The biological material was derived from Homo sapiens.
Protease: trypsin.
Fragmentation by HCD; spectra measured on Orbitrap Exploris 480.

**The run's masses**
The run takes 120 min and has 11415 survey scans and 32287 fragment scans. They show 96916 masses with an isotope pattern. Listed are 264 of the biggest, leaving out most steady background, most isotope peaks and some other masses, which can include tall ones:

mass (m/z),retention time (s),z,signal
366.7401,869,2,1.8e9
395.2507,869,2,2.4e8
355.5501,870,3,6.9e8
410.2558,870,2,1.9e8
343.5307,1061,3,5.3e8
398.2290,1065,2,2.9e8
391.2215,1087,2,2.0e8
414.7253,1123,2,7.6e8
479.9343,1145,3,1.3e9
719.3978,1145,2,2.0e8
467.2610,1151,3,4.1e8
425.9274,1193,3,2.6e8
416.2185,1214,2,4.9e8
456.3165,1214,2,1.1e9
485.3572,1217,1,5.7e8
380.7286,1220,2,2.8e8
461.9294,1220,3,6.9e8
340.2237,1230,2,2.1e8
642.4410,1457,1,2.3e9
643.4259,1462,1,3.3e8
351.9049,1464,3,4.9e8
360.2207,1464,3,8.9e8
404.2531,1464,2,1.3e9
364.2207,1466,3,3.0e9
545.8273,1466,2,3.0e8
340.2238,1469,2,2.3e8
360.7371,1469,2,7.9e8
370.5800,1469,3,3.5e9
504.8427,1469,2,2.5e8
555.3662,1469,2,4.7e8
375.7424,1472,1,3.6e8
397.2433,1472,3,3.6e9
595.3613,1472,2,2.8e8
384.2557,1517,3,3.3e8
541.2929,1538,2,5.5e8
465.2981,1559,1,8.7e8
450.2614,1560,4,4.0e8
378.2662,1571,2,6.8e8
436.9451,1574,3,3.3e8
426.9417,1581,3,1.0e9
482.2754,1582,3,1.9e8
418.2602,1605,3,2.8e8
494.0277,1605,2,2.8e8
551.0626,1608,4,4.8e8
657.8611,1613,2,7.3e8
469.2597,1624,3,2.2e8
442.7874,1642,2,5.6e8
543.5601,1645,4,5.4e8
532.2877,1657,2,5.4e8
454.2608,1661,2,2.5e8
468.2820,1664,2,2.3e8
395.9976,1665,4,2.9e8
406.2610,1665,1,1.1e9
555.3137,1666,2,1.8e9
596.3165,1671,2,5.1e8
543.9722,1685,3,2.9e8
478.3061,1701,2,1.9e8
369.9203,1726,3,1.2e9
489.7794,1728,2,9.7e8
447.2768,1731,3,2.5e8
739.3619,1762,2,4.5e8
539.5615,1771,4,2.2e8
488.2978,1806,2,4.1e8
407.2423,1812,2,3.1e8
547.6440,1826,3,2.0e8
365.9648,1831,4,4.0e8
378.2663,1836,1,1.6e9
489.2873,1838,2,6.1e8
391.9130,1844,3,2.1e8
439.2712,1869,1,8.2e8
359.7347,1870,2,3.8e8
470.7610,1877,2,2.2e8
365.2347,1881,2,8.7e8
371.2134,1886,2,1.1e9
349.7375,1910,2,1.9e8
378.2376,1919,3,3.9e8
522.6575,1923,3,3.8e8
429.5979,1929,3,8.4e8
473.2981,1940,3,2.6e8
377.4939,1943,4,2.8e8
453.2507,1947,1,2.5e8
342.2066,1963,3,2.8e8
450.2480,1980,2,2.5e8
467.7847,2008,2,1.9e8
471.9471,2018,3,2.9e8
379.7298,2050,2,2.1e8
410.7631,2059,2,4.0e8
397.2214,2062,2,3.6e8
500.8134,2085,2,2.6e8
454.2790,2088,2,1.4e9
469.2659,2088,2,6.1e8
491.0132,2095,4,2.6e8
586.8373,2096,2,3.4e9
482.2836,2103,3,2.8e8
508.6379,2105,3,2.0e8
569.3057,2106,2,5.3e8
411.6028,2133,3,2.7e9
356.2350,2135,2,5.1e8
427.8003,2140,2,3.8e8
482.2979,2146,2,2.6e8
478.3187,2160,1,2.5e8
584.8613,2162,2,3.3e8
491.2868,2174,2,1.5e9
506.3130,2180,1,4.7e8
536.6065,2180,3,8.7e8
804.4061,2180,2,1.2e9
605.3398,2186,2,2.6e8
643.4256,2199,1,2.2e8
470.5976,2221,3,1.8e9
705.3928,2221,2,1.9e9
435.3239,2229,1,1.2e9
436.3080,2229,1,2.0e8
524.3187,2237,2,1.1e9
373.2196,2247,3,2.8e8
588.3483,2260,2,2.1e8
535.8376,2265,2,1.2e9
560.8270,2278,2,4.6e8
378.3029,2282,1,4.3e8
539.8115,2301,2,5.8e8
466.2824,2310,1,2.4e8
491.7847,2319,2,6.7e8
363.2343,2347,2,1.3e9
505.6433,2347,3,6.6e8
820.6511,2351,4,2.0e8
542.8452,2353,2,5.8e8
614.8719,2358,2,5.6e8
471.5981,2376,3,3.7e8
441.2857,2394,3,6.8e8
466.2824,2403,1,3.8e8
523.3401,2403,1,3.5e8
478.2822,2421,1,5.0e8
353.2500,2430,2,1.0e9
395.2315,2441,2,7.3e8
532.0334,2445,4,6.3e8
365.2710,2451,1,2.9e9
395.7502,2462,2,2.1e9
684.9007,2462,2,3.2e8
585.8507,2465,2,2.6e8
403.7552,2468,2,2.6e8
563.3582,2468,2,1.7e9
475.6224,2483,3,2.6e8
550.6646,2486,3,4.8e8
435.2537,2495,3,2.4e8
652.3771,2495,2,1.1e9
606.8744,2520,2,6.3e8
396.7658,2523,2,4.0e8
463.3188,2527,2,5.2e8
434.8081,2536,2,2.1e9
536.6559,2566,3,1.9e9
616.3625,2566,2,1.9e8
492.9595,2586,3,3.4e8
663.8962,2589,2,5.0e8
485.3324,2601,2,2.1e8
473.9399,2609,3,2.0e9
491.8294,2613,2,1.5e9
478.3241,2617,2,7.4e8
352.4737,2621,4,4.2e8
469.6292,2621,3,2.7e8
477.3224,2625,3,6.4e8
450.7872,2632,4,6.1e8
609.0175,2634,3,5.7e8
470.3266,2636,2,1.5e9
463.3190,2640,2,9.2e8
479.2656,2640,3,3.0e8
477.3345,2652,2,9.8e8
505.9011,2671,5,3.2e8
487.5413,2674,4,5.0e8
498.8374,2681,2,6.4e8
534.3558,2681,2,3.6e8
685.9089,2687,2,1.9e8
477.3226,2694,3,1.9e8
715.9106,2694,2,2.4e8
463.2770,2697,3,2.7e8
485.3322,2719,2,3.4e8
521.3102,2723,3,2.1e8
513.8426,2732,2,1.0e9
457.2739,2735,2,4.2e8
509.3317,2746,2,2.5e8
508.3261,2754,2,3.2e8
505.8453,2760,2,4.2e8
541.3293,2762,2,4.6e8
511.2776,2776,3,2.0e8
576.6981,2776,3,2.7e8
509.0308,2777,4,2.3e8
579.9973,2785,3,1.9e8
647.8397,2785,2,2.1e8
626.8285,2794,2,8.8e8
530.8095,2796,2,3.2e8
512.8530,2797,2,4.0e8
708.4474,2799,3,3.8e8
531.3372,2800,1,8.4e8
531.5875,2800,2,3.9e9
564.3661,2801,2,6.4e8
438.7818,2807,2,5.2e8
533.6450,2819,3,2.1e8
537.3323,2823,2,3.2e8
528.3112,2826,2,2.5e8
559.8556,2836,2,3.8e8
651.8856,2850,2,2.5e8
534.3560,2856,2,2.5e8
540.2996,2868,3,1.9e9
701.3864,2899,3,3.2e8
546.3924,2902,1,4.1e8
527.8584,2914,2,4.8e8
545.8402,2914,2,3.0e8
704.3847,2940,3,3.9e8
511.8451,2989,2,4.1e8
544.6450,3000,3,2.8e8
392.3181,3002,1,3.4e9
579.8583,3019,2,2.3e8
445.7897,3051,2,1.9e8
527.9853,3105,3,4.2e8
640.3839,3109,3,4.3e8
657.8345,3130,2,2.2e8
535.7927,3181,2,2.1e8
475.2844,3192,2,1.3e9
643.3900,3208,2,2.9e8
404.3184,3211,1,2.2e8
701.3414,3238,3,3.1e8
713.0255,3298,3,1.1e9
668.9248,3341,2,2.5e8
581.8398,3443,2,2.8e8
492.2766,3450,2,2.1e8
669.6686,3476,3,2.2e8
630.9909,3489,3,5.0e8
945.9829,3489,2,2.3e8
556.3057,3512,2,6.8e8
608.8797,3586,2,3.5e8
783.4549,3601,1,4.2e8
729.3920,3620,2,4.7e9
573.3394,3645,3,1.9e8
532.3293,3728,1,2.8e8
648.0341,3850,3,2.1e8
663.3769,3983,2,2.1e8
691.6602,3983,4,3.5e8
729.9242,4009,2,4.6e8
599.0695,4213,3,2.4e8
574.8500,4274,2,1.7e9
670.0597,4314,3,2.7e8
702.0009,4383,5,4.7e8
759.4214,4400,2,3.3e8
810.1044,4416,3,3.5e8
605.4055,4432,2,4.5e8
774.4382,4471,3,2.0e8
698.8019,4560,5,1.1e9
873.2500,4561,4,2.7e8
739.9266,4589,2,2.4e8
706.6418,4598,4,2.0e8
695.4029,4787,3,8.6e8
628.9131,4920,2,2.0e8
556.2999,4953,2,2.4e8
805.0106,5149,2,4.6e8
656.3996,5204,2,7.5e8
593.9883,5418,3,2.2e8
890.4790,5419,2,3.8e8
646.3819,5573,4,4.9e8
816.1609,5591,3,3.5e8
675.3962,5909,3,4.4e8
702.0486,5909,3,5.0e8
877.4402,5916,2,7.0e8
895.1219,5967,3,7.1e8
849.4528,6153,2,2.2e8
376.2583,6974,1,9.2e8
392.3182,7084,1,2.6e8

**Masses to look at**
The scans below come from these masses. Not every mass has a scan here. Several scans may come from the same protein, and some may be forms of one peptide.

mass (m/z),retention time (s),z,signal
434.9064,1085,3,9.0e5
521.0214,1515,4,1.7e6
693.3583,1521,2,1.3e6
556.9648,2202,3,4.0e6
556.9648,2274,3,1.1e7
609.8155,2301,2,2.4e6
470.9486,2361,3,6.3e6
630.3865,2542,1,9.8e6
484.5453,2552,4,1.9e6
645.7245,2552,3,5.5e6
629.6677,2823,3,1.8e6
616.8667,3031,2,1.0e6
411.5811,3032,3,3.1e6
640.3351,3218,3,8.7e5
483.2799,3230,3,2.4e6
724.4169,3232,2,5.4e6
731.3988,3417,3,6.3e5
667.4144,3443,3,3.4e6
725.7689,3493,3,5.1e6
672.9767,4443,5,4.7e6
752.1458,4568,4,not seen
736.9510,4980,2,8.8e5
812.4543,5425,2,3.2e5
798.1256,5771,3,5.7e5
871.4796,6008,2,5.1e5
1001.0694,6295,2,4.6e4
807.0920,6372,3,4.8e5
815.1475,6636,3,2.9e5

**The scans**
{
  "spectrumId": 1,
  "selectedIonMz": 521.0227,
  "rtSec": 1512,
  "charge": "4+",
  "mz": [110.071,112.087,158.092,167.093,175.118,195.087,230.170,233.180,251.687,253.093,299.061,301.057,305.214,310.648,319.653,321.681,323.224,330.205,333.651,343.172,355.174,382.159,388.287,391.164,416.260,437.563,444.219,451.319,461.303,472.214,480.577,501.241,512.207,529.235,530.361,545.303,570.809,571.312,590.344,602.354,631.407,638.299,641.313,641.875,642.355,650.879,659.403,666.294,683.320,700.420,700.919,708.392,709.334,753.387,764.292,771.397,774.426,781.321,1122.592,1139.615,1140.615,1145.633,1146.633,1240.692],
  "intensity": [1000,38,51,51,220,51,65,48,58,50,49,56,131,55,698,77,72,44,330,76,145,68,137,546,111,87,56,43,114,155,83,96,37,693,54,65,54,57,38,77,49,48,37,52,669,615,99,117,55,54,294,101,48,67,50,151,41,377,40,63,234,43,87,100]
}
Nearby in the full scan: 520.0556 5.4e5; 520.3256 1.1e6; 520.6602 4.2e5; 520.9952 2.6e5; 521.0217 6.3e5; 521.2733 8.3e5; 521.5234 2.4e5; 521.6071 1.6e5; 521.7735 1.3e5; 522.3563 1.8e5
Possible sequences:
* RGEEGHDPK[+304.2071]EPEQLR: firm, 99%
Matched peaks: immonium H at 110.071 | b5 at 529.235 | y5 at 642.355 | y8(2+) at 650.879 | b7(2+) at 391.164 | b7 at 781.321 | b6(2+) at 333.651 | y1 at 175.118 | b4 at 472.214 | y6 at 771.397 | cleaved tag at 305.214 | b6 at 666.294 | y3 at 416.260 | y9(2+) at 708.392 | PK[+304.2071]E internal at 659.403 | a5 at 501.241 | b9(3+) at 437.563 | b10(3+) at 480.577 | y5(2+) at 321.681 | y7(2+) at 602.354 | b3 at 343.172 | b7-18(2+) at 382.159 | y6-18 at 753.387 | y4 at 545.303 | a4 at 444.219 | PK[+304.2071] internal at 530.361 | y8-18(2+) at 641.875 | y1-17 at 158.092 | GH internal at 195.087 | GH-28 internal at 167.093 | b7-17 at 764.292 | HD internal at 253.093 | a6 at 638.299 | DPK[+304.2071]E internal at 774.426 | immonium R-17 at 112.087 | b5-17 at 512.207

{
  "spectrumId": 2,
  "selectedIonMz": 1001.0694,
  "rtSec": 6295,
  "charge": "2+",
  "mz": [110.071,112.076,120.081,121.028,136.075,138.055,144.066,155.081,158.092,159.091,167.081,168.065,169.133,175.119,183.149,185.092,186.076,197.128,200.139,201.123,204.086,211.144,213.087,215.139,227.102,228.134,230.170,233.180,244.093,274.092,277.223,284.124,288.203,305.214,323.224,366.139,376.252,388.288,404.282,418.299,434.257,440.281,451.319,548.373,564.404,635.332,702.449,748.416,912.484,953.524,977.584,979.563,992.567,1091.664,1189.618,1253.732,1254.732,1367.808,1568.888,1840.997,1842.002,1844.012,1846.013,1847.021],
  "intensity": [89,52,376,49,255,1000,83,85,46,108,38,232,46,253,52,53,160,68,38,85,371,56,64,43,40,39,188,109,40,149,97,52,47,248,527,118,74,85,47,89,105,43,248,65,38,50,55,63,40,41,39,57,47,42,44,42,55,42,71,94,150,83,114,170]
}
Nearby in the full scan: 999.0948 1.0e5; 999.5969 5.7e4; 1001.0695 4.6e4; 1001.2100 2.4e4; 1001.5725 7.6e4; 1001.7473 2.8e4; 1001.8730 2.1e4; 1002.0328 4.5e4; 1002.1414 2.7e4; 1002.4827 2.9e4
Possible sequences:
* [+304.2071]-ENSLYLTAFTVIGIR: good, 90%
Matched peaks: immonium F at 120.081 | immonium Y at 136.075 | y1 at 175.119 | cleaved tag at 305.214 | b1 at 434.257 | b4 at 748.416 | y11 iso1 at 1254.732 | b3 at 635.332 | y2 at 288.203 | y1-17 at 158.092 | y11 at 1253.732 | y9 at 977.584

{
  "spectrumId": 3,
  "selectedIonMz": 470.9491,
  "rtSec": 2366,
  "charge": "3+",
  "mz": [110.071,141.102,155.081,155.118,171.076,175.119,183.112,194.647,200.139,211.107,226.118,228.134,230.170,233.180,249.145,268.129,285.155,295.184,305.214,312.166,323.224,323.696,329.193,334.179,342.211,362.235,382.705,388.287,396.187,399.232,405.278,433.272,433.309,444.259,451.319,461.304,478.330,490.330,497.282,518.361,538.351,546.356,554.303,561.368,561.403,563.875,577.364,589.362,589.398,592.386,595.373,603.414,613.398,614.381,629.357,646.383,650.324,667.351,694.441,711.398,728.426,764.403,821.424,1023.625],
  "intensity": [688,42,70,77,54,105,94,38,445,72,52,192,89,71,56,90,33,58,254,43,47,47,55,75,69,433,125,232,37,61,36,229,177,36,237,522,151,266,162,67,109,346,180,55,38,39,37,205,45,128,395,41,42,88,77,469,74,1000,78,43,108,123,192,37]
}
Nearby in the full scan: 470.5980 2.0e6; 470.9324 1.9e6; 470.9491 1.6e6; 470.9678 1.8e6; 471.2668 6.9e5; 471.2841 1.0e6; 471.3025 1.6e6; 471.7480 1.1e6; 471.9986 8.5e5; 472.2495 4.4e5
Possible sequences:
* [+304.2071]-GALHNYK[+304.2071]: firm, 99%
Matched peaks: immonium H at 110.071 | b1 at 362.235 | b3 at 546.356 | cleaved tag at 305.214 | y1 at 451.319 | b2 at 433.272 | y1-18 at 433.309 | y3 at 728.426 | y2 at 614.381 | b4(2+) at 342.211 | a3 at 518.361 | b5(2+) at 399.232 | y3-17 at 711.398 | a2 at 405.278

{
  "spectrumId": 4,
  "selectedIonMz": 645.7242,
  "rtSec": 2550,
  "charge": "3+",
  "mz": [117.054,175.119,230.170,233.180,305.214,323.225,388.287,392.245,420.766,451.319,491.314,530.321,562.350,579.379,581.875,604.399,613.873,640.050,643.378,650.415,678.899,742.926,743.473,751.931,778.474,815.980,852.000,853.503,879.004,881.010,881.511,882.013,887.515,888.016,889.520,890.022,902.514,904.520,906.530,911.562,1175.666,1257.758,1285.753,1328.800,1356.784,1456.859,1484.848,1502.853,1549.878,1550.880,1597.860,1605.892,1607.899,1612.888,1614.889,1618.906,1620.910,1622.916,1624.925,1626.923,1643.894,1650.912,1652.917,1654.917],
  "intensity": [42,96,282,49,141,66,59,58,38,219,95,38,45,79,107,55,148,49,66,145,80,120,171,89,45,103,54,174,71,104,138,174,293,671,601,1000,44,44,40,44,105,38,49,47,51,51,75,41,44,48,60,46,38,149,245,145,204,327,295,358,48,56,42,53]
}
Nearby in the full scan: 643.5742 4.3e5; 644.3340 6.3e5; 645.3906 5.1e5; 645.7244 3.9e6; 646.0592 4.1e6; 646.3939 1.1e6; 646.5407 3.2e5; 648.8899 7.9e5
Possible sequences:
* [+304.2071]-SVIRPATQQAQK[+304.2071]: firm, 99%
Matched peaks: y1 at 451.319 | b4-17 at 743.473 | y3 at 650.415 | cleaved tag at 305.214 | b11(2+) at 742.926 | y8 at 1175.666 | b2 at 491.314 | b10(2+) at 678.899 | y2 at 579.379 | b11 at 1484.848 | b9(2+) at 643.378 | b1 at 392.245 | b3 at 604.399 | a11 at 1456.859 | b10 at 1356.784 | b9 at 1285.753 | precursor-17(3+) at 640.050 | a10 at 1328.800 | y4 at 778.474 | y2-17 at 562.350 | b6-17 at 911.562 | y5 at 906.530 | a9 at 1257.758 | b5-17(2+) at 420.766

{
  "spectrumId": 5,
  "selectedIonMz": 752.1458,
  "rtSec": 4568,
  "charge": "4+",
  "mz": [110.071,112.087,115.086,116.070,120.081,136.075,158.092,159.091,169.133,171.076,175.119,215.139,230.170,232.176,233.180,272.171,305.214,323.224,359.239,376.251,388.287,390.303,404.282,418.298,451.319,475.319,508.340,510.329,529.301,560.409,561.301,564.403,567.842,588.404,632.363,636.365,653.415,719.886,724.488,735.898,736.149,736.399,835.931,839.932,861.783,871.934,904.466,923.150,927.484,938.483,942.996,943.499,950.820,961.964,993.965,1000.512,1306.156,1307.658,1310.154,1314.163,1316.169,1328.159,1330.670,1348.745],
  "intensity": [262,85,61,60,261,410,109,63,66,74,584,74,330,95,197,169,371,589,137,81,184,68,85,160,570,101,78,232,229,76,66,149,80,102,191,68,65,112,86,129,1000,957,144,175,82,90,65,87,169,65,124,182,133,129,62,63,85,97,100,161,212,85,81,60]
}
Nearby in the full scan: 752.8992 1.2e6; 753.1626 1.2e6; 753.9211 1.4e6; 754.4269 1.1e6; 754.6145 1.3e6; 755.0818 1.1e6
Possible sequences:
* [+304.2071]-LGLM[+15.9949]RDDTIYEDEDVK[+304.2071]EAIR: firm, 99%
Matched peaks: precursor-64(4+) at 736.149 | precursor-64(4+) iso1 at 736.399 | y1 at 175.119 | immonium Y at 136.075 | cleaved tag at 305.214 | y6(2+) at 510.329 | y8(2+) at 632.363 | y13(2+) iso1 at 943.499 | b1 at 418.298 | y11(2+) at 835.931 | y3 at 359.239 | y13(2+) at 942.996 | y1-17 at 158.092 | b3 at 588.404 | b2 at 475.319 | b12(2+) at 871.934 | immonium R-17 at 112.087 | y7(2+) at 567.842 | a3 at 560.409 | a1 at 390.303 | b7(2+) at 561.301 | y14(2+) at 1000.512 | b14(2+) at 993.965

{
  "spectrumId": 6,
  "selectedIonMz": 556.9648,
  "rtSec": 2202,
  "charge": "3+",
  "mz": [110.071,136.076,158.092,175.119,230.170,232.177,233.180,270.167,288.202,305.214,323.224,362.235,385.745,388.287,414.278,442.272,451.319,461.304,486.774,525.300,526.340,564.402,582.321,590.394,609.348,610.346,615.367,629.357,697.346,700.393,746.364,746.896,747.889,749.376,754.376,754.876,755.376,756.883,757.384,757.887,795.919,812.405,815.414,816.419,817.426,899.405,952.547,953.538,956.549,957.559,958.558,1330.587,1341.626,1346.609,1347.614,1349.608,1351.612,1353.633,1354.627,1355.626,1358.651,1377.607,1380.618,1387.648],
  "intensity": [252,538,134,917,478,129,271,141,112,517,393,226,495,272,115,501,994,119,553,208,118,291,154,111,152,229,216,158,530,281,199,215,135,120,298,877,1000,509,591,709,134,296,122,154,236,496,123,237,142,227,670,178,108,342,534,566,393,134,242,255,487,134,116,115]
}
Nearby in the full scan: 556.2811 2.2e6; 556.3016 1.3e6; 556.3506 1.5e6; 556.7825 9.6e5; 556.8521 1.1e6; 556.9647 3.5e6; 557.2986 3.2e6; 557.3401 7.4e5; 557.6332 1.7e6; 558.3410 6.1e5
Possible sequences:
* [+304.2071]-GYGN[+0.9840]SDYK[+304.2071]R: firm, 99%
Matched peaks: y1 at 175.119 | y5(2+) at 486.774 | immonium Y at 136.076 | b4 at 697.346 | cleaved tag at 305.214 | b6 at 899.405 | y3(2+) at 385.745 | b1 at 362.235 | b2 at 525.300 | b3 at 582.321 | b8(2+) at 747.889 | y1-17 at 158.092 | y2-17 at 590.394

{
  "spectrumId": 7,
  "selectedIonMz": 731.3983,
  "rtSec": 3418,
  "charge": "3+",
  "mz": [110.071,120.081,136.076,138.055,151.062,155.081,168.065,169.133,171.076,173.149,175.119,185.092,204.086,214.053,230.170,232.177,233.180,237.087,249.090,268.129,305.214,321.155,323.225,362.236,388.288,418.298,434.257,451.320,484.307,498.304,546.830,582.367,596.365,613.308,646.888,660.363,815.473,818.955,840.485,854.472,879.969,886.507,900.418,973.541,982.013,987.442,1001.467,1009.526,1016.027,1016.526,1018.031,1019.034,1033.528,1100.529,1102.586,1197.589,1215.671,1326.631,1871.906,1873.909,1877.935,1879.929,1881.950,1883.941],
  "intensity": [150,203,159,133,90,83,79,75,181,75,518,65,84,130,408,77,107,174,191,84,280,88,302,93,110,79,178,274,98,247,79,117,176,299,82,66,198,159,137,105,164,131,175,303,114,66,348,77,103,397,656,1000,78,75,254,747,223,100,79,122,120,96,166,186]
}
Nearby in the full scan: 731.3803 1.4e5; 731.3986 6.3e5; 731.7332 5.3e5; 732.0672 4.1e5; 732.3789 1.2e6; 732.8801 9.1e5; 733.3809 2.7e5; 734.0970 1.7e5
Possible sequences:
* [+304.2071]-EK[+304.2071]Q[+0.9840]PVTGTEGAFYR: firm, 99%
Matched peaks: y11 at 1197.589 | y1 at 175.119 | y9 at 1001.467 | y5 at 613.308 | cleaved tag at 305.214 | b3(2+) at 498.304 | immonium F at 120.081 | b1 at 434.257 | b5(2+) at 596.365 | y8 at 900.418 | y13(2+) at 879.969 | immonium Y at 136.076 | b10(2+) at 818.955 | b11(2+) at 854.472 | y12 at 1326.631 | y2-17 at 321.155 | b6(2+) at 646.888 | b4(2+) at 546.830 | y10 at 1100.529

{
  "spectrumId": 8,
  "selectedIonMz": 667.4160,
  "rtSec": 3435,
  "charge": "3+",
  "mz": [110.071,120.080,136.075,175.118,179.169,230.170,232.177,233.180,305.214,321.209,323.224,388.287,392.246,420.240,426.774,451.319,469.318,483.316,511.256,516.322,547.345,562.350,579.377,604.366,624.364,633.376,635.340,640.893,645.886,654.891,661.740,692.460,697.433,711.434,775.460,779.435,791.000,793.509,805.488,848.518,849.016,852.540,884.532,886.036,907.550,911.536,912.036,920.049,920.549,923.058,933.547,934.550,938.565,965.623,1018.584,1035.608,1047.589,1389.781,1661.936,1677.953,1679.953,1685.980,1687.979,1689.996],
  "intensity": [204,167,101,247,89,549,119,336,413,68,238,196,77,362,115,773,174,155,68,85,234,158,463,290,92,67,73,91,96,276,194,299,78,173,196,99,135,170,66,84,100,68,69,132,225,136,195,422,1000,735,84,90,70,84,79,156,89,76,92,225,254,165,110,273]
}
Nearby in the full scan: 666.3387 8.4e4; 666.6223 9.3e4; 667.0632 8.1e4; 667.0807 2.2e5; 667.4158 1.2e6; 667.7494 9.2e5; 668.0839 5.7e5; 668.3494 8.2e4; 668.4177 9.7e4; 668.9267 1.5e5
Possible sequences:
* [+304.2071]-DK[+304.2071]IQNTLQK[+304.2071]: firm, 99%
Matched peaks: y1 at 451.319 | y2 at 579.377 | cleaved tag at 305.214 | b1 at 420.240 | y3 at 692.460 | b5(2+) at 604.366 | b6(2+) at 654.891 | b4(2+) at 547.345 | y5 at 907.550 | b8(2+) at 775.460 | precursor-17(3+) at 661.740 | b7(2+) at 711.434 | y4 at 793.509 | y2-17 at 562.350 | y6 at 1035.608 | b3(2+) at 483.316 | y8(2+) at 791.000 | b2(2+) at 426.774 | b6-18(2+) at 645.886 | b3 at 965.623 | y6-17 at 1018.584 | a1 at 392.246 | b2 at 852.540

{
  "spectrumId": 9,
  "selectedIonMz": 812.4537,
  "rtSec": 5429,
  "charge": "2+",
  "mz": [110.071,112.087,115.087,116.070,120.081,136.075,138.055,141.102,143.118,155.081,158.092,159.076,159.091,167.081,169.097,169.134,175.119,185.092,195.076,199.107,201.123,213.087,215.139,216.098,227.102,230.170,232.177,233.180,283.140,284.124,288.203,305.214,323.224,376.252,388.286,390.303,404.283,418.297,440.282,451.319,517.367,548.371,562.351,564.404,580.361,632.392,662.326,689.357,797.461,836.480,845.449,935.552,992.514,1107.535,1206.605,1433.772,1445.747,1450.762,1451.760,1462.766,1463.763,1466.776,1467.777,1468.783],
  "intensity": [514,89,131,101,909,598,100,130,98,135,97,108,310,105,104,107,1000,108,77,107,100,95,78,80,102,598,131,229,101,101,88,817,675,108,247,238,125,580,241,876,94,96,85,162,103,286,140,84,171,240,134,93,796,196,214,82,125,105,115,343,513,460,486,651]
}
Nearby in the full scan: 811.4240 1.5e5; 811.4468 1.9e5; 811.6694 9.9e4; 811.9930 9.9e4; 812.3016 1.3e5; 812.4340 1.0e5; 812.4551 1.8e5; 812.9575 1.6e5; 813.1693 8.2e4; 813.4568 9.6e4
Possible sequences:
* [+304.2071]-LVDFGVSAQLDR: firm, 99%
Matched peaks: y1 at 175.119 | immonium F at 120.081 | cleaved tag at 305.214 | y9 at 992.514 | b1 at 418.297 | b3 at 632.392 | b5 at 836.480 | a1 at 390.303 | y11 at 1206.605 | y10 at 1107.535 | y8 at 845.449 | y1-17 at 158.092 | b2 at 517.367 | b6 at 935.552 | immonium R-17 at 112.087 | y6 at 689.357

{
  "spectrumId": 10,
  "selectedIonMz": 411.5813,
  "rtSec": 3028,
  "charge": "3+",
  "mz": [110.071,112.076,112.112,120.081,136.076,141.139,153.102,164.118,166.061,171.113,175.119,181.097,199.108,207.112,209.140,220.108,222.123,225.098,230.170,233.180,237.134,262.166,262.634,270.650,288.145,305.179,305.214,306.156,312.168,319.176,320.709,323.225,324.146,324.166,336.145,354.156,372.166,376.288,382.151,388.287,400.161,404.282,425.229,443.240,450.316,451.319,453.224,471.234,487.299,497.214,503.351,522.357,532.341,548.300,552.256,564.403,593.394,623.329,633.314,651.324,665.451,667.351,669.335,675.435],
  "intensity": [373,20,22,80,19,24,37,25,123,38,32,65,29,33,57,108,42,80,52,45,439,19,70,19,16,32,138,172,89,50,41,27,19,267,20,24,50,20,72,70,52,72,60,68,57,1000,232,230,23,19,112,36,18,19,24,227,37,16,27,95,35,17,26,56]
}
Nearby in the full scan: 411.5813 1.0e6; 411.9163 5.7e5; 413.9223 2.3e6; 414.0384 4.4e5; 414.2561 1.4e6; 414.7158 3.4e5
Possible sequences:
* VHSFPTLK[+304.2071]: firm, 99%
Matched peaks: y1 at 451.319 | b2 at 237.134 | immonium H at 110.071 | b3 at 324.166 | b4-18 at 453.224 | b4 at 471.234 | y2 at 564.403 | b3-18 at 306.156 | cleaved tag at 305.214 | b6-18 at 651.324 | HS internal at 225.098 | immonium F at 120.081 | a4 at 443.240 | PT-18 internal at 181.097 | a2 at 209.140 | HSF internal at 372.166 | PT-28 internal at 171.113 | y3 at 665.451 | PT internal at 199.108 | b6 at 669.335 | HSF-18 internal at 354.156

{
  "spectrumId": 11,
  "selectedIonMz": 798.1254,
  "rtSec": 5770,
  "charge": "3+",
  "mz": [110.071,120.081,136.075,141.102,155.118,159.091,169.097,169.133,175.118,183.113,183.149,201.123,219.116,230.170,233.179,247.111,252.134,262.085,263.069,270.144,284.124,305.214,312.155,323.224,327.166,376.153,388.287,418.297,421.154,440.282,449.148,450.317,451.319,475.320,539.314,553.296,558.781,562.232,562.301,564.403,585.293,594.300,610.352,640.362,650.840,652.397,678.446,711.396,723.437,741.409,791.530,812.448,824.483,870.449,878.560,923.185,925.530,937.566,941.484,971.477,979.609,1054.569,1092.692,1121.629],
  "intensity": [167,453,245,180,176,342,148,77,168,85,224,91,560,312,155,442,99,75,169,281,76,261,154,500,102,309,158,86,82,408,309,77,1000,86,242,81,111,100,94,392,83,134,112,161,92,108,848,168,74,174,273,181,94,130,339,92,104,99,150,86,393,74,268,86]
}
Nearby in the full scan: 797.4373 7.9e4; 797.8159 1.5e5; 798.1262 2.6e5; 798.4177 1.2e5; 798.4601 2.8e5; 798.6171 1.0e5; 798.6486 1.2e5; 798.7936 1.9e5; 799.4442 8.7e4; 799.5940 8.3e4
Possible sequences:
* [+304.2071]-M[+15.9949]VETTAYALLTSLNLK[+304.2071]: good, 90%
Matched peaks: y1 at 451.319 | y3 at 678.446 | y6 at 979.609 | y2 at 564.403 | y5 at 878.560 | y4 at 791.530 | y7 at 1092.692 | cleaved tag at 305.214 | immonium Y at 136.075

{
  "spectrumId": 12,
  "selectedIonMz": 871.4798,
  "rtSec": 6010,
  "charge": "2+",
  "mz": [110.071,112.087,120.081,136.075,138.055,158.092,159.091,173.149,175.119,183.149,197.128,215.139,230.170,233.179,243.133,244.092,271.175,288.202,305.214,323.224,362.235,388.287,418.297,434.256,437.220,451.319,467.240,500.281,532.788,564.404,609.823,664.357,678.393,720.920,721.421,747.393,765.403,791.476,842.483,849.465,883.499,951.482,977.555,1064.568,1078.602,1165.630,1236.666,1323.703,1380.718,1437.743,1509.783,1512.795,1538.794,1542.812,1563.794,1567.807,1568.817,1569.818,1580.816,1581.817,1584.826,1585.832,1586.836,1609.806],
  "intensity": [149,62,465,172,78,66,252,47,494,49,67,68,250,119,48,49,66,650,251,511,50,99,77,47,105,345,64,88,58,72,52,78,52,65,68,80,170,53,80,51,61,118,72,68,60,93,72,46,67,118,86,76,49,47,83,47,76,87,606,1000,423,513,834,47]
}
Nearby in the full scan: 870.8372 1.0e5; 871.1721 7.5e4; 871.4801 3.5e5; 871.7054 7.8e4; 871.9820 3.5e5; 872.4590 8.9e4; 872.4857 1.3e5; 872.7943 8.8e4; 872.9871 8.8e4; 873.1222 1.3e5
Possible sequences:
* [+304.2071]-GGSASTWLTAFALR: firm, 99%
Matched peaks: y2 at 288.202 | y1 at 175.119 | immonium F at 120.081 | immonium W at 159.091 | cleaved tag at 305.214 | b6 at 765.403 | b7 at 951.482 | b6-18 at 747.393 | b5 at 664.357 | y8 at 977.555 | b8 at 1064.568 | y13 at 1380.718 | y1-17 at 158.092 | y2-17 at 271.175 | immonium R-17 at 112.087 | y9 at 1078.602 | y7 at 791.476 | y6 at 678.393 | b1 at 362.235 | y12 at 1323.703

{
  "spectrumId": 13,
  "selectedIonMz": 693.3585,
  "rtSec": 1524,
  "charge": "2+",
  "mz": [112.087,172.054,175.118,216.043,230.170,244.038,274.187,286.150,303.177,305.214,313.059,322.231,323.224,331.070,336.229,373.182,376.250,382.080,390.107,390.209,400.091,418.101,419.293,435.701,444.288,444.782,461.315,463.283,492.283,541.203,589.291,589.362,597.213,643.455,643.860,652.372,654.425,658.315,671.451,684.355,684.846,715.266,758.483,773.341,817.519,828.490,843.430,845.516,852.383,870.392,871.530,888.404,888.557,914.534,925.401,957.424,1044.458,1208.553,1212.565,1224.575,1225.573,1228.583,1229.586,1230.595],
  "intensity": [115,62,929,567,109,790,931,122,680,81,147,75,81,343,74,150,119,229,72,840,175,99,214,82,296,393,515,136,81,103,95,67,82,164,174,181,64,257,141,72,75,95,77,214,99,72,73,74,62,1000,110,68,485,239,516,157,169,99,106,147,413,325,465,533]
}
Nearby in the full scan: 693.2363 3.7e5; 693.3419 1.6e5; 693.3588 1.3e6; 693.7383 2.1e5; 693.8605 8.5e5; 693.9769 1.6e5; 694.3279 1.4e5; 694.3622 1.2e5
Possible sequences:
* [+304.2071]-RPISSC[+47.9847]SQR: good, 90%
Matched peaks: y1 at 175.118 | y3 at 390.209 | y2 at 303.177 | y8 at 925.401 | b1 at 461.315 | a3 at 643.455 | y3-17 at 373.182 | b3 at 671.451 | y2-17 at 286.150 | immonium R-17 at 112.087 | y4 at 541.203 | a5 at 817.519 | y6 at 715.266 | cleaved tag at 305.214 | b4 at 758.483 | precursor-17(2+) at 684.846 | b5 at 845.516 | b5-17 at 828.490 | precursor-18(2+) at 684.355 | b3-17 at 654.425

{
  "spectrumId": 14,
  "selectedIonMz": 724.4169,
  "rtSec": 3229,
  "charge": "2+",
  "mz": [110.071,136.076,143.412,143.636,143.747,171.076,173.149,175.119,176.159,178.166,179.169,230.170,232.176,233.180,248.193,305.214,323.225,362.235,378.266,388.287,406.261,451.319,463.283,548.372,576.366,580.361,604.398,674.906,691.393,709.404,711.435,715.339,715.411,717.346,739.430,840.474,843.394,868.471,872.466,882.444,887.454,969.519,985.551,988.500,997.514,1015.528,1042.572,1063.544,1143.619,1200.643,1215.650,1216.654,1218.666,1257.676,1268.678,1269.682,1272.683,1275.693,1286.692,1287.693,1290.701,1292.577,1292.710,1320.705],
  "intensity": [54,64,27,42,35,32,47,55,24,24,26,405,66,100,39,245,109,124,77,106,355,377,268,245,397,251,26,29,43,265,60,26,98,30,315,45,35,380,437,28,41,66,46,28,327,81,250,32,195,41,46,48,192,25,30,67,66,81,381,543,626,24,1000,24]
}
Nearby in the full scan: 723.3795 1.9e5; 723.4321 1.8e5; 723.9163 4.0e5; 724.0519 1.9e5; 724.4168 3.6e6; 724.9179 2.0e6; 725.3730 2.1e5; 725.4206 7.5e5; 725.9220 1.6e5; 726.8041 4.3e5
Possible sequences:
* [+304.2071]-TGIYEEK[+304.2071]: firm, 99%
Matched peaks: y4 at 872.466 | b3 at 576.366 | b5 at 868.471 | y1 at 451.319 | b1 at 406.261 | b6 at 997.514 | b4 at 739.430 | b2 at 463.283 | y3 at 709.404 | y2 at 580.361 | y6 at 1042.572 | cleaved tag at 305.214 | a3 at 548.372 | precursor-18(2+) at 715.411 | a1 at 378.266 | a6 at 969.519 | immonium Y at 136.076 | a4 at 711.435 | y5 at 985.551 | a5 at 840.474 | y3-18 at 691.393

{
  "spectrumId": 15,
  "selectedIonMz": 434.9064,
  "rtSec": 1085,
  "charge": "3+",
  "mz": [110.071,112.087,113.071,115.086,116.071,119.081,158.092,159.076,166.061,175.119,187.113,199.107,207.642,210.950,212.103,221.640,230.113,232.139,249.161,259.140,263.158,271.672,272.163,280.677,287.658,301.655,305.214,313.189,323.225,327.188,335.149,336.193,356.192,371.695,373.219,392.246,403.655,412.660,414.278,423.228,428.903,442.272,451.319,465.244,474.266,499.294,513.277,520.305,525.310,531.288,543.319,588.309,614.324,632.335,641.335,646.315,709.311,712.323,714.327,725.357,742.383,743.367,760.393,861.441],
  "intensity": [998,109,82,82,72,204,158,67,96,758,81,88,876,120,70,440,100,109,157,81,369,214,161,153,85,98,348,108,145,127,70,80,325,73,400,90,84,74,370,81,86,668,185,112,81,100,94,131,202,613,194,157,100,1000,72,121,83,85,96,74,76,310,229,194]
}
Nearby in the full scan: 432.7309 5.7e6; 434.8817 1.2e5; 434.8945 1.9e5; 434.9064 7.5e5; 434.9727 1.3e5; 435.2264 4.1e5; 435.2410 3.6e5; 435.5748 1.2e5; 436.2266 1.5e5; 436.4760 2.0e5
Possible sequences:
* [+304.2071]-HTQTGTPTR: firm, 99%
Matched peaks: y6 at 632.335 | immonium H at 110.071 | y1 at 175.119 | b1 at 442.272 | y5 at 531.288 | b1(2+) at 221.640 | y3 at 373.219 | a1 at 414.278 | b2-18(2+) at 263.158 | cleaved tag at 305.214 | y3-17 at 356.192 | y7-17 at 743.367 | y7 at 760.393 | b2-18 at 525.310 | b2 at 543.319 | y8 at 861.441 | b2(2+) at 272.163 | y1-17 at 158.092 | b3-18(2+) at 327.188 | immonium R-17 at 112.087 | y6-18 at 614.324 | TQ internal at 230.113 | y5-18 at 513.277 | TP internal at 199.107 | precursor-18(3+) at 428.903 | y2-17 at 259.140 | y4 at 474.266 | y3(2+) at 187.113 | b3(2+) at 336.193 | y7-18 at 742.383 | y7-18(2+) at 371.695 | TQ-18 internal at 212.103 | TG internal at 159.076

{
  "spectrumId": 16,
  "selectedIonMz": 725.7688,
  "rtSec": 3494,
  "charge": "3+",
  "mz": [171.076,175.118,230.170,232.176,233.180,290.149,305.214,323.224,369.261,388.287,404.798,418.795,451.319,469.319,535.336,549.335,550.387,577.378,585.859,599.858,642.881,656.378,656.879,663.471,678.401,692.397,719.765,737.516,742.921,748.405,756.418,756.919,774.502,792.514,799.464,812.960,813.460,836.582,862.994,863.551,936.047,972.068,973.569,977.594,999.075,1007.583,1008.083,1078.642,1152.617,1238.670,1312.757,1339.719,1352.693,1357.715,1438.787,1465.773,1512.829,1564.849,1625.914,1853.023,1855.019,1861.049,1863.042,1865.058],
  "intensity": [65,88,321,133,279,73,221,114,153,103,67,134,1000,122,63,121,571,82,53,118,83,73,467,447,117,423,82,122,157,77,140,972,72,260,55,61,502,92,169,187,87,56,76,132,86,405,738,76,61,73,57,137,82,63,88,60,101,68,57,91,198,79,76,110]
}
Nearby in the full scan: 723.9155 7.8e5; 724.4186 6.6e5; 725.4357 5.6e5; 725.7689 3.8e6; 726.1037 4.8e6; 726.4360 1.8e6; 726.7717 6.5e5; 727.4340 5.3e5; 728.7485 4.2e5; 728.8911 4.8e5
Possible sequences:
* [+304.2071]-K[+304.2071]VTC[+57.0215]TNAELVK[+304.2071]: firm, 99%
Matched peaks: y1 at 451.319 | b8(2+) at 756.919 | y2 at 550.387 | b9(2+) at 813.460 | b6(2+) at 656.879 | y3 at 663.471 | b7(2+) at 692.397 | y4 at 792.514 | cleaved tag at 305.214 | y5 at 863.551 | b10(2+) at 862.994 | b1(2+) at 369.261 | y9 at 1339.719 | b2(2+) at 418.795 | y6 at 977.594 | b3(2+) at 469.319 | b1 at 737.516 | b4(2+) at 549.335 | b5(2+) at 599.858 | b8 at 1512.829 | b2 at 836.582 | y10 at 1438.787 | precursor-18(3+) at 719.765 | b8-17(2+) at 748.405 | y7 at 1078.642 | y8 at 1238.670 | y4-18 at 774.502 | b9 at 1625.914 | b6 at 1312.757

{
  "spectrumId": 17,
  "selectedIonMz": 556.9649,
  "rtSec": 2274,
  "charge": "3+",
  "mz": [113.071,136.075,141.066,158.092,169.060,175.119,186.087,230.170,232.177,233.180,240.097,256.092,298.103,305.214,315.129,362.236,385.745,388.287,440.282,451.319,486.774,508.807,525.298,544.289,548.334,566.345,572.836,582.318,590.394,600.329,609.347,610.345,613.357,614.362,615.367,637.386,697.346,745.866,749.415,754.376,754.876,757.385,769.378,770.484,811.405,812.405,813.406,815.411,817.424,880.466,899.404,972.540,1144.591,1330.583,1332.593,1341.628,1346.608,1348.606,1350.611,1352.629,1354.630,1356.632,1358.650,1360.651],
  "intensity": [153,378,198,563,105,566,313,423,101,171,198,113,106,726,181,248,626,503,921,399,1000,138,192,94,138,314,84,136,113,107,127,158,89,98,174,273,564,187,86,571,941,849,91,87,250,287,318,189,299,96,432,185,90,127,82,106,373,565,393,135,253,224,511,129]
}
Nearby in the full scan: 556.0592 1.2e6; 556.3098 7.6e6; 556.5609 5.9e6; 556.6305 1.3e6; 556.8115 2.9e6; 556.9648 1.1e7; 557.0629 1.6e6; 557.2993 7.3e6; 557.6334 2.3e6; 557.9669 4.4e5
Same precursor as scan 6. Shared peaks include that scan's b1, b2, b3, b4, b6, y1, y3(2+) and y5(2+).
Possible sequences:
* [+304.2071]-GYGN[+0.9840]SDYK[+304.2071]R: firm, 99%
Matched peaks: y5(2+) at 486.774 | cleaved tag at 305.214 | y3(2+) at 385.745 | y1 at 175.119 | b4 at 697.346 | y1-17 at 158.092 | b6 at 899.404 | immonium Y at 136.075 | b1 at 362.236 | b2 at 525.298 | y5 at 972.540 | b3 at 582.318 | y2-17 at 590.394 | y6(2+) at 544.289 | y7 at 1144.591 | y3 at 770.484

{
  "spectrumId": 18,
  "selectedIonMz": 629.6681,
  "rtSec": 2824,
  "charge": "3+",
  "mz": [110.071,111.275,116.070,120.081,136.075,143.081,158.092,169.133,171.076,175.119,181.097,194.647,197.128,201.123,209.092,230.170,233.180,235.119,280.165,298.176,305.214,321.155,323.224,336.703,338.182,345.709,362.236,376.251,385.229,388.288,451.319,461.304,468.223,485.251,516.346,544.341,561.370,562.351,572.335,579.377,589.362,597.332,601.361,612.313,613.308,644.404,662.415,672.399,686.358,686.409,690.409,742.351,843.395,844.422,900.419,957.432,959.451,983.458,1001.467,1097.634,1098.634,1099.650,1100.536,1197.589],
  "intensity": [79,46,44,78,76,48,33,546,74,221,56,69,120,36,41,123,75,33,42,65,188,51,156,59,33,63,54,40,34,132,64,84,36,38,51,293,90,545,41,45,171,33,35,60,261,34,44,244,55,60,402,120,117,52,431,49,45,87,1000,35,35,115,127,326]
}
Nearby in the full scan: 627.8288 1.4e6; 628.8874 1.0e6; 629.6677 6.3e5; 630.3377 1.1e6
Against scan 7, the neutral mass is about 305.19 Da lighter. Shared peaks include that scan's y1, y5, y8, y9, y10 and y11. Shifted by that mass, divided by the ion's charge: scan 7's b3(2+) to 345.709.
Possible sequences:
* EK[+304.2071]QPVTGTEGAFYR: firm, 99%
Matched peaks: y9 at 1001.467 | PV-28 internal at 169.133 | b2 at 562.351 | y8 at 900.419 | b3 at 690.409 | y11 at 1197.589 | b2-18 at 544.341 | y5 at 613.308 | b3-18 at 672.399 | y1 at 175.119 | cleaved tag at 305.214 | y10 at 1100.536 | y6 at 742.351 | PV internal at 197.128 | y7 at 843.395 | K[+304.2071]Q internal at 561.370 | y9-18 at 983.458 | immonium F at 120.081 | immonium Y at 136.075 | PVT internal at 298.176 | b3(2+) at 345.709 | b3-18(2+) at 336.703 | y2-17 at 321.155 | a3 at 662.415 | PVT-18 internal at 280.165 | y3 at 485.251 | y3-17 at 468.223 | VT internal at 201.123 | b4-18(2+) at 385.229 | y1-17 at 158.092 | y2 at 338.182

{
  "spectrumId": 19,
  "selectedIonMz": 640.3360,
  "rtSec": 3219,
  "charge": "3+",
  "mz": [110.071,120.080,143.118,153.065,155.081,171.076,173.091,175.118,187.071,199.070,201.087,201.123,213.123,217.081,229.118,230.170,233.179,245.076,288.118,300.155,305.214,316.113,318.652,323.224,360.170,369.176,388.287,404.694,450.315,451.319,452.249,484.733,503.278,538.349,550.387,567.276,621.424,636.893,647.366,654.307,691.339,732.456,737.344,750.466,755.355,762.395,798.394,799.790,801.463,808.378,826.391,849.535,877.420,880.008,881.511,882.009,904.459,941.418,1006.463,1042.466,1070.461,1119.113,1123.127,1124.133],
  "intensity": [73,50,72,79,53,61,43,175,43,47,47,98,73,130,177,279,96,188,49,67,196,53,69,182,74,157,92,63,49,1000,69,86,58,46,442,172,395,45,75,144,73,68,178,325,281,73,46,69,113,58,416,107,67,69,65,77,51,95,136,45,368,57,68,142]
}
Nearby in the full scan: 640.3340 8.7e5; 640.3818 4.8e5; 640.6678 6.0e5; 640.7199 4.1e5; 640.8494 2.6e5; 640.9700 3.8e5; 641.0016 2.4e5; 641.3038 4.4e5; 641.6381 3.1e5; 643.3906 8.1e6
Possible sequences:
* [+304.2071]-M[+15.9949]DSTAN[+0.9840]EVEAVK[+304.2071]: firm, 99%
Matched peaks: y1 at 451.319 | y2 at 550.387 | b5 at 826.391 | y3 at 621.424 | b7 at 1070.461 | y4 at 750.466 | b4 at 755.355 | cleaved tag at 305.214 | N[+0.9840]E internal at 245.076 | b4-18 at 737.344 | EV internal at 229.118 | b2 at 567.276 | b3 at 654.307 | b7-64 at 1006.463 | N[+0.9840]E-28 internal at 217.081 | y5 at 849.535 | EV-28 internal at 201.123 | b6 at 941.418 | b5-64 at 762.395 | b1 at 452.249 | y4-18 at 732.456 | VEA internal at 300.155 | b6-64 at 877.420 | b2-64 at 503.278 | b5-18 at 808.378 | TA-18 internal at 155.081 | AN[+0.9840]E internal at 316.113 | TAN[+0.9840] internal at 288.118 | EA internal at 201.087 | a5 at 798.394 | a7 at 1042.466 | TA internal at 173.091 | AN[+0.9840] internal at 187.071

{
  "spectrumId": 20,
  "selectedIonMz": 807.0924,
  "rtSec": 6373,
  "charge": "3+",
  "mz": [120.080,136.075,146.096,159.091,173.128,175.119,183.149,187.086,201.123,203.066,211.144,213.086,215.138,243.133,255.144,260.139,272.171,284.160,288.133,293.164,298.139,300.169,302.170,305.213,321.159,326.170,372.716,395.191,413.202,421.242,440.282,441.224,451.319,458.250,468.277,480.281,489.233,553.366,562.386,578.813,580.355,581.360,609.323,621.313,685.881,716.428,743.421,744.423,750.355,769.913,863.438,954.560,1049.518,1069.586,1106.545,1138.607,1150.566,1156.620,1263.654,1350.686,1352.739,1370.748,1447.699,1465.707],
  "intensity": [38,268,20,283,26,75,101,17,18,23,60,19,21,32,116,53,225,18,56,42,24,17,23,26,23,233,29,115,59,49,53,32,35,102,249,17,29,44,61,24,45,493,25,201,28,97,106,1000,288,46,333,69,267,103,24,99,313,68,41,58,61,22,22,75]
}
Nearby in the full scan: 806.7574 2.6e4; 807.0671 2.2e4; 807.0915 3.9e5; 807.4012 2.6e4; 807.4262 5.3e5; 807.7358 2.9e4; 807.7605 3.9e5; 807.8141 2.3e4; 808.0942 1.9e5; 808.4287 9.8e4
Possible sequences:
* [+304.2071]-YIYPLDSLTWIEYWPR: firm, 99%
Matched peaks: b3 at 744.423 | b2 at 581.360 | y6 at 863.438 | y8 at 1150.566 | y5 at 750.355 | immonium W at 159.091 | immonium Y at 136.075 | y7 at 1049.518 | b1 at 468.277 | PLD internal at 326.170 | y2 at 272.171 | y4 at 621.313 | y2-17 at 255.144 | b6 at 1069.586 | y3 at 458.250 | PL-28 internal at 183.149 | b7-18 at 1138.607 | a3 at 716.428 | y11 at 1465.707 | y1 at 175.119 | b5 at 954.560 | b7 at 1156.620 | b9-18 at 1352.739 | PL internal at 211.144 | PLDS internal at 413.202 | y10 at 1350.686 | TW internal at 288.133 | TW-28 internal at 260.139 | a1 at 440.282 | a2 at 553.366 | y9 at 1263.654 | IE internal at 243.133 | y3-17 at 441.224 | YPLD internal at 489.233 | SL-28 internal at 173.128 | cleaved tag at 305.213 | SLT internal at 302.170 | DS internal at 203.066 | b9 at 1370.748 | y11-18 at 1447.699 | LT internal at 215.138 | SL internal at 201.123 | SLT-18 internal at 284.160 | WI internal at 300.169

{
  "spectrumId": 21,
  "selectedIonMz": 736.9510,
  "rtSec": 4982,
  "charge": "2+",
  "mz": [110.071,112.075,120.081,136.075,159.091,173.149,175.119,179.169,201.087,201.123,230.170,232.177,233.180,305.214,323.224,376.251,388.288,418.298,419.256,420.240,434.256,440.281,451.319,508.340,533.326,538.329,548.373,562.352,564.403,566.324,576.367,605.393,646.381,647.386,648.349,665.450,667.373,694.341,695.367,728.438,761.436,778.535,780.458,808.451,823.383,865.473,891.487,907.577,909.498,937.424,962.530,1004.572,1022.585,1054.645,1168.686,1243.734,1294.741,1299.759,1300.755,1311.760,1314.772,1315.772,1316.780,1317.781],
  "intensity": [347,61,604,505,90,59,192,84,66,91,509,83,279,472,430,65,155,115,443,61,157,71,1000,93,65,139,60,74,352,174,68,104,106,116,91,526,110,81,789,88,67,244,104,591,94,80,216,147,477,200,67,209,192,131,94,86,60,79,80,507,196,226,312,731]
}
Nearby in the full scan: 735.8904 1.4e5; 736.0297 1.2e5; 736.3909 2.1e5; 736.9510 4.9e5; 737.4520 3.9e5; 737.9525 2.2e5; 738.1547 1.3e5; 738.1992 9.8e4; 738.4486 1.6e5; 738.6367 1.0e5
Possible sequences:
* [+304.2071]-NFEITIK[+304.2071]: firm, 99%
Matched peaks: y1 at 451.319 | b3 at 695.367 | immonium F at 120.081 | b4 at 808.451 | y3 at 665.450 | b5 at 909.498 | cleaved tag at 305.214 | b1 at 419.256 | y2 at 564.403 | y4 at 778.535 | b5-18 at 891.487 | b6-18 at 1004.572 | b6 at 1022.585 | b2 at 566.324 | y5 at 907.577 | a2 at 538.329 | y6 at 1054.645 | a3 at 667.373 | a4 at 780.458 | precursor-17(2+) at 728.438

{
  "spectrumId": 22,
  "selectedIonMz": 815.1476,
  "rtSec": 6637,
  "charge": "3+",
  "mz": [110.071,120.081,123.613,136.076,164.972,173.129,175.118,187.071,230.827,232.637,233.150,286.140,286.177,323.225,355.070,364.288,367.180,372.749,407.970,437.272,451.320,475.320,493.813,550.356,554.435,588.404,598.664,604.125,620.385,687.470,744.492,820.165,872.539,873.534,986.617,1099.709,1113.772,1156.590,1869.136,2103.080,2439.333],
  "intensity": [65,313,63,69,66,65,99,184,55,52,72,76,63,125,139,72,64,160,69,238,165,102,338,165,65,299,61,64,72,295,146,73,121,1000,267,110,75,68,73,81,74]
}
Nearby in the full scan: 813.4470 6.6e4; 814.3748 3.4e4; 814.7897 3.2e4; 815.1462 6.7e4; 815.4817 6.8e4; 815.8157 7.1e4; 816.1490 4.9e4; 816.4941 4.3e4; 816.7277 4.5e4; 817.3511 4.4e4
Possible sequences:
* [+304.2071]-GLLVGEILSAVLSQEGINILT: good, 90%
Matched peaks: b6 at 873.534 | b3 at 588.404 | b4 at 687.470 | b7 at 986.617 | b5 at 744.492 | b8 at 1099.709 | b2 at 475.320 | VGE internal at 286.140 | y2 at 233.150

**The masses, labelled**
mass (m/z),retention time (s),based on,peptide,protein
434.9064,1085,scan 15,[+304.2071]-HTQTGTPTR,F11
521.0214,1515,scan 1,RGEEGHDPK[+304.2071]EPEQLR,HNRNPA3
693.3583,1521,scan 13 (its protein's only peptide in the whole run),[+304.2071]-RPISSC[+47.9847]SQR,"KPRP (or a close relative), a contaminant (rests on one peptide)"
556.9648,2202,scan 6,[+304.2071]-GYGN[+0.9840]SDYK[+304.2071]R,C5
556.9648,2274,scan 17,[+304.2071]-GYGN[+0.9840]SDYK[+304.2071]R,C5
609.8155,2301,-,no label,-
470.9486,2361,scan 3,[+304.2071]-GALHNYK[+304.2071],C5
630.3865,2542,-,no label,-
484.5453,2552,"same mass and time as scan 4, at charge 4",[+304.2071]-SVIRPATQQAQK[+304.2071],PRKG1
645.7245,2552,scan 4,[+304.2071]-SVIRPATQQAQK[+304.2071],PRKG1
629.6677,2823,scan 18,EK[+304.2071]QPVTGTEGAFYR,LMCD1
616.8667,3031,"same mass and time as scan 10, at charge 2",VHSFPTLK[+304.2071],P4HB
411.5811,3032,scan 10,VHSFPTLK[+304.2071],P4HB
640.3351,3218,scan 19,[+304.2071]-M[+15.9949]DSTAN[+0.9840]EVEAVK[+304.2071],P4HB
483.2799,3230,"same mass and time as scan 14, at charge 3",[+304.2071]-TGIYEEK[+304.2071],CANX
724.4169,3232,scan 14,[+304.2071]-TGIYEEK[+304.2071],CANX
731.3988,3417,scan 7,[+304.2071]-EK[+304.2071]Q[+0.9840]PVTGTEGAFYR,LMCD1
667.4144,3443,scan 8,[+304.2071]-DK[+304.2071]IQNTLQK[+304.2071],F11
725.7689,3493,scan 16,[+304.2071]-K[+304.2071]VTC[+57.0215]TNAELVK[+304.2071],C5
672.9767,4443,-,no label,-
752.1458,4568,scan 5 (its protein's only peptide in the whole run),[+304.2071]-LGLM[+15.9949]RDDTIYEDEDVK[+304.2071]EAIR,UQCRB (rests on one peptide)
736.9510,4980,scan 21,[+304.2071]-NFEITIK[+304.2071],C5
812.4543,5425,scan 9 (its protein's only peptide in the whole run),[+304.2071]-LVDFGVSAQLDR,TNIK (or a close relative) (rests on one peptide)
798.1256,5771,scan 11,[+304.2071]-M[+15.9949]VETTAYALLTSLNLK[+304.2071],C5
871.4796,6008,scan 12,[+304.2071]-GGSASTWLTAFALR,C5
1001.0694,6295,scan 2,[+304.2071]-ENSLYLTAFTVIGIR,C5
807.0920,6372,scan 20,[+304.2071]-YIYPLDSLTWIEYWPR,C5
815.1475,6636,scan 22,[+304.2071]-GLLVGEILSAVLSQEGINILT,C5

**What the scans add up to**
- Scans 2, 3, 6, 11, 12, 16, 17, 20, 21 and 22: 9 peptides of Complement C5 (C5, P01031). These scans cover residues 245-251, 981-1001, 1071-1084, 1139-1153, 1247-1262, 1321-1327, 1393-1401, 1603-1613 and 1635-1650 of its 1676 residues.
- Scans 8 and 15: 2 peptides of Coagulation factor XI (F11, P03951). These scans cover residues 169-177 and 526-534 of its 625 residues.
- Scans 10 and 19: 2 peptides of Protein disulfide-isomerase (P4HB, P07237). These scans cover residues 425-444 of its 508 residues.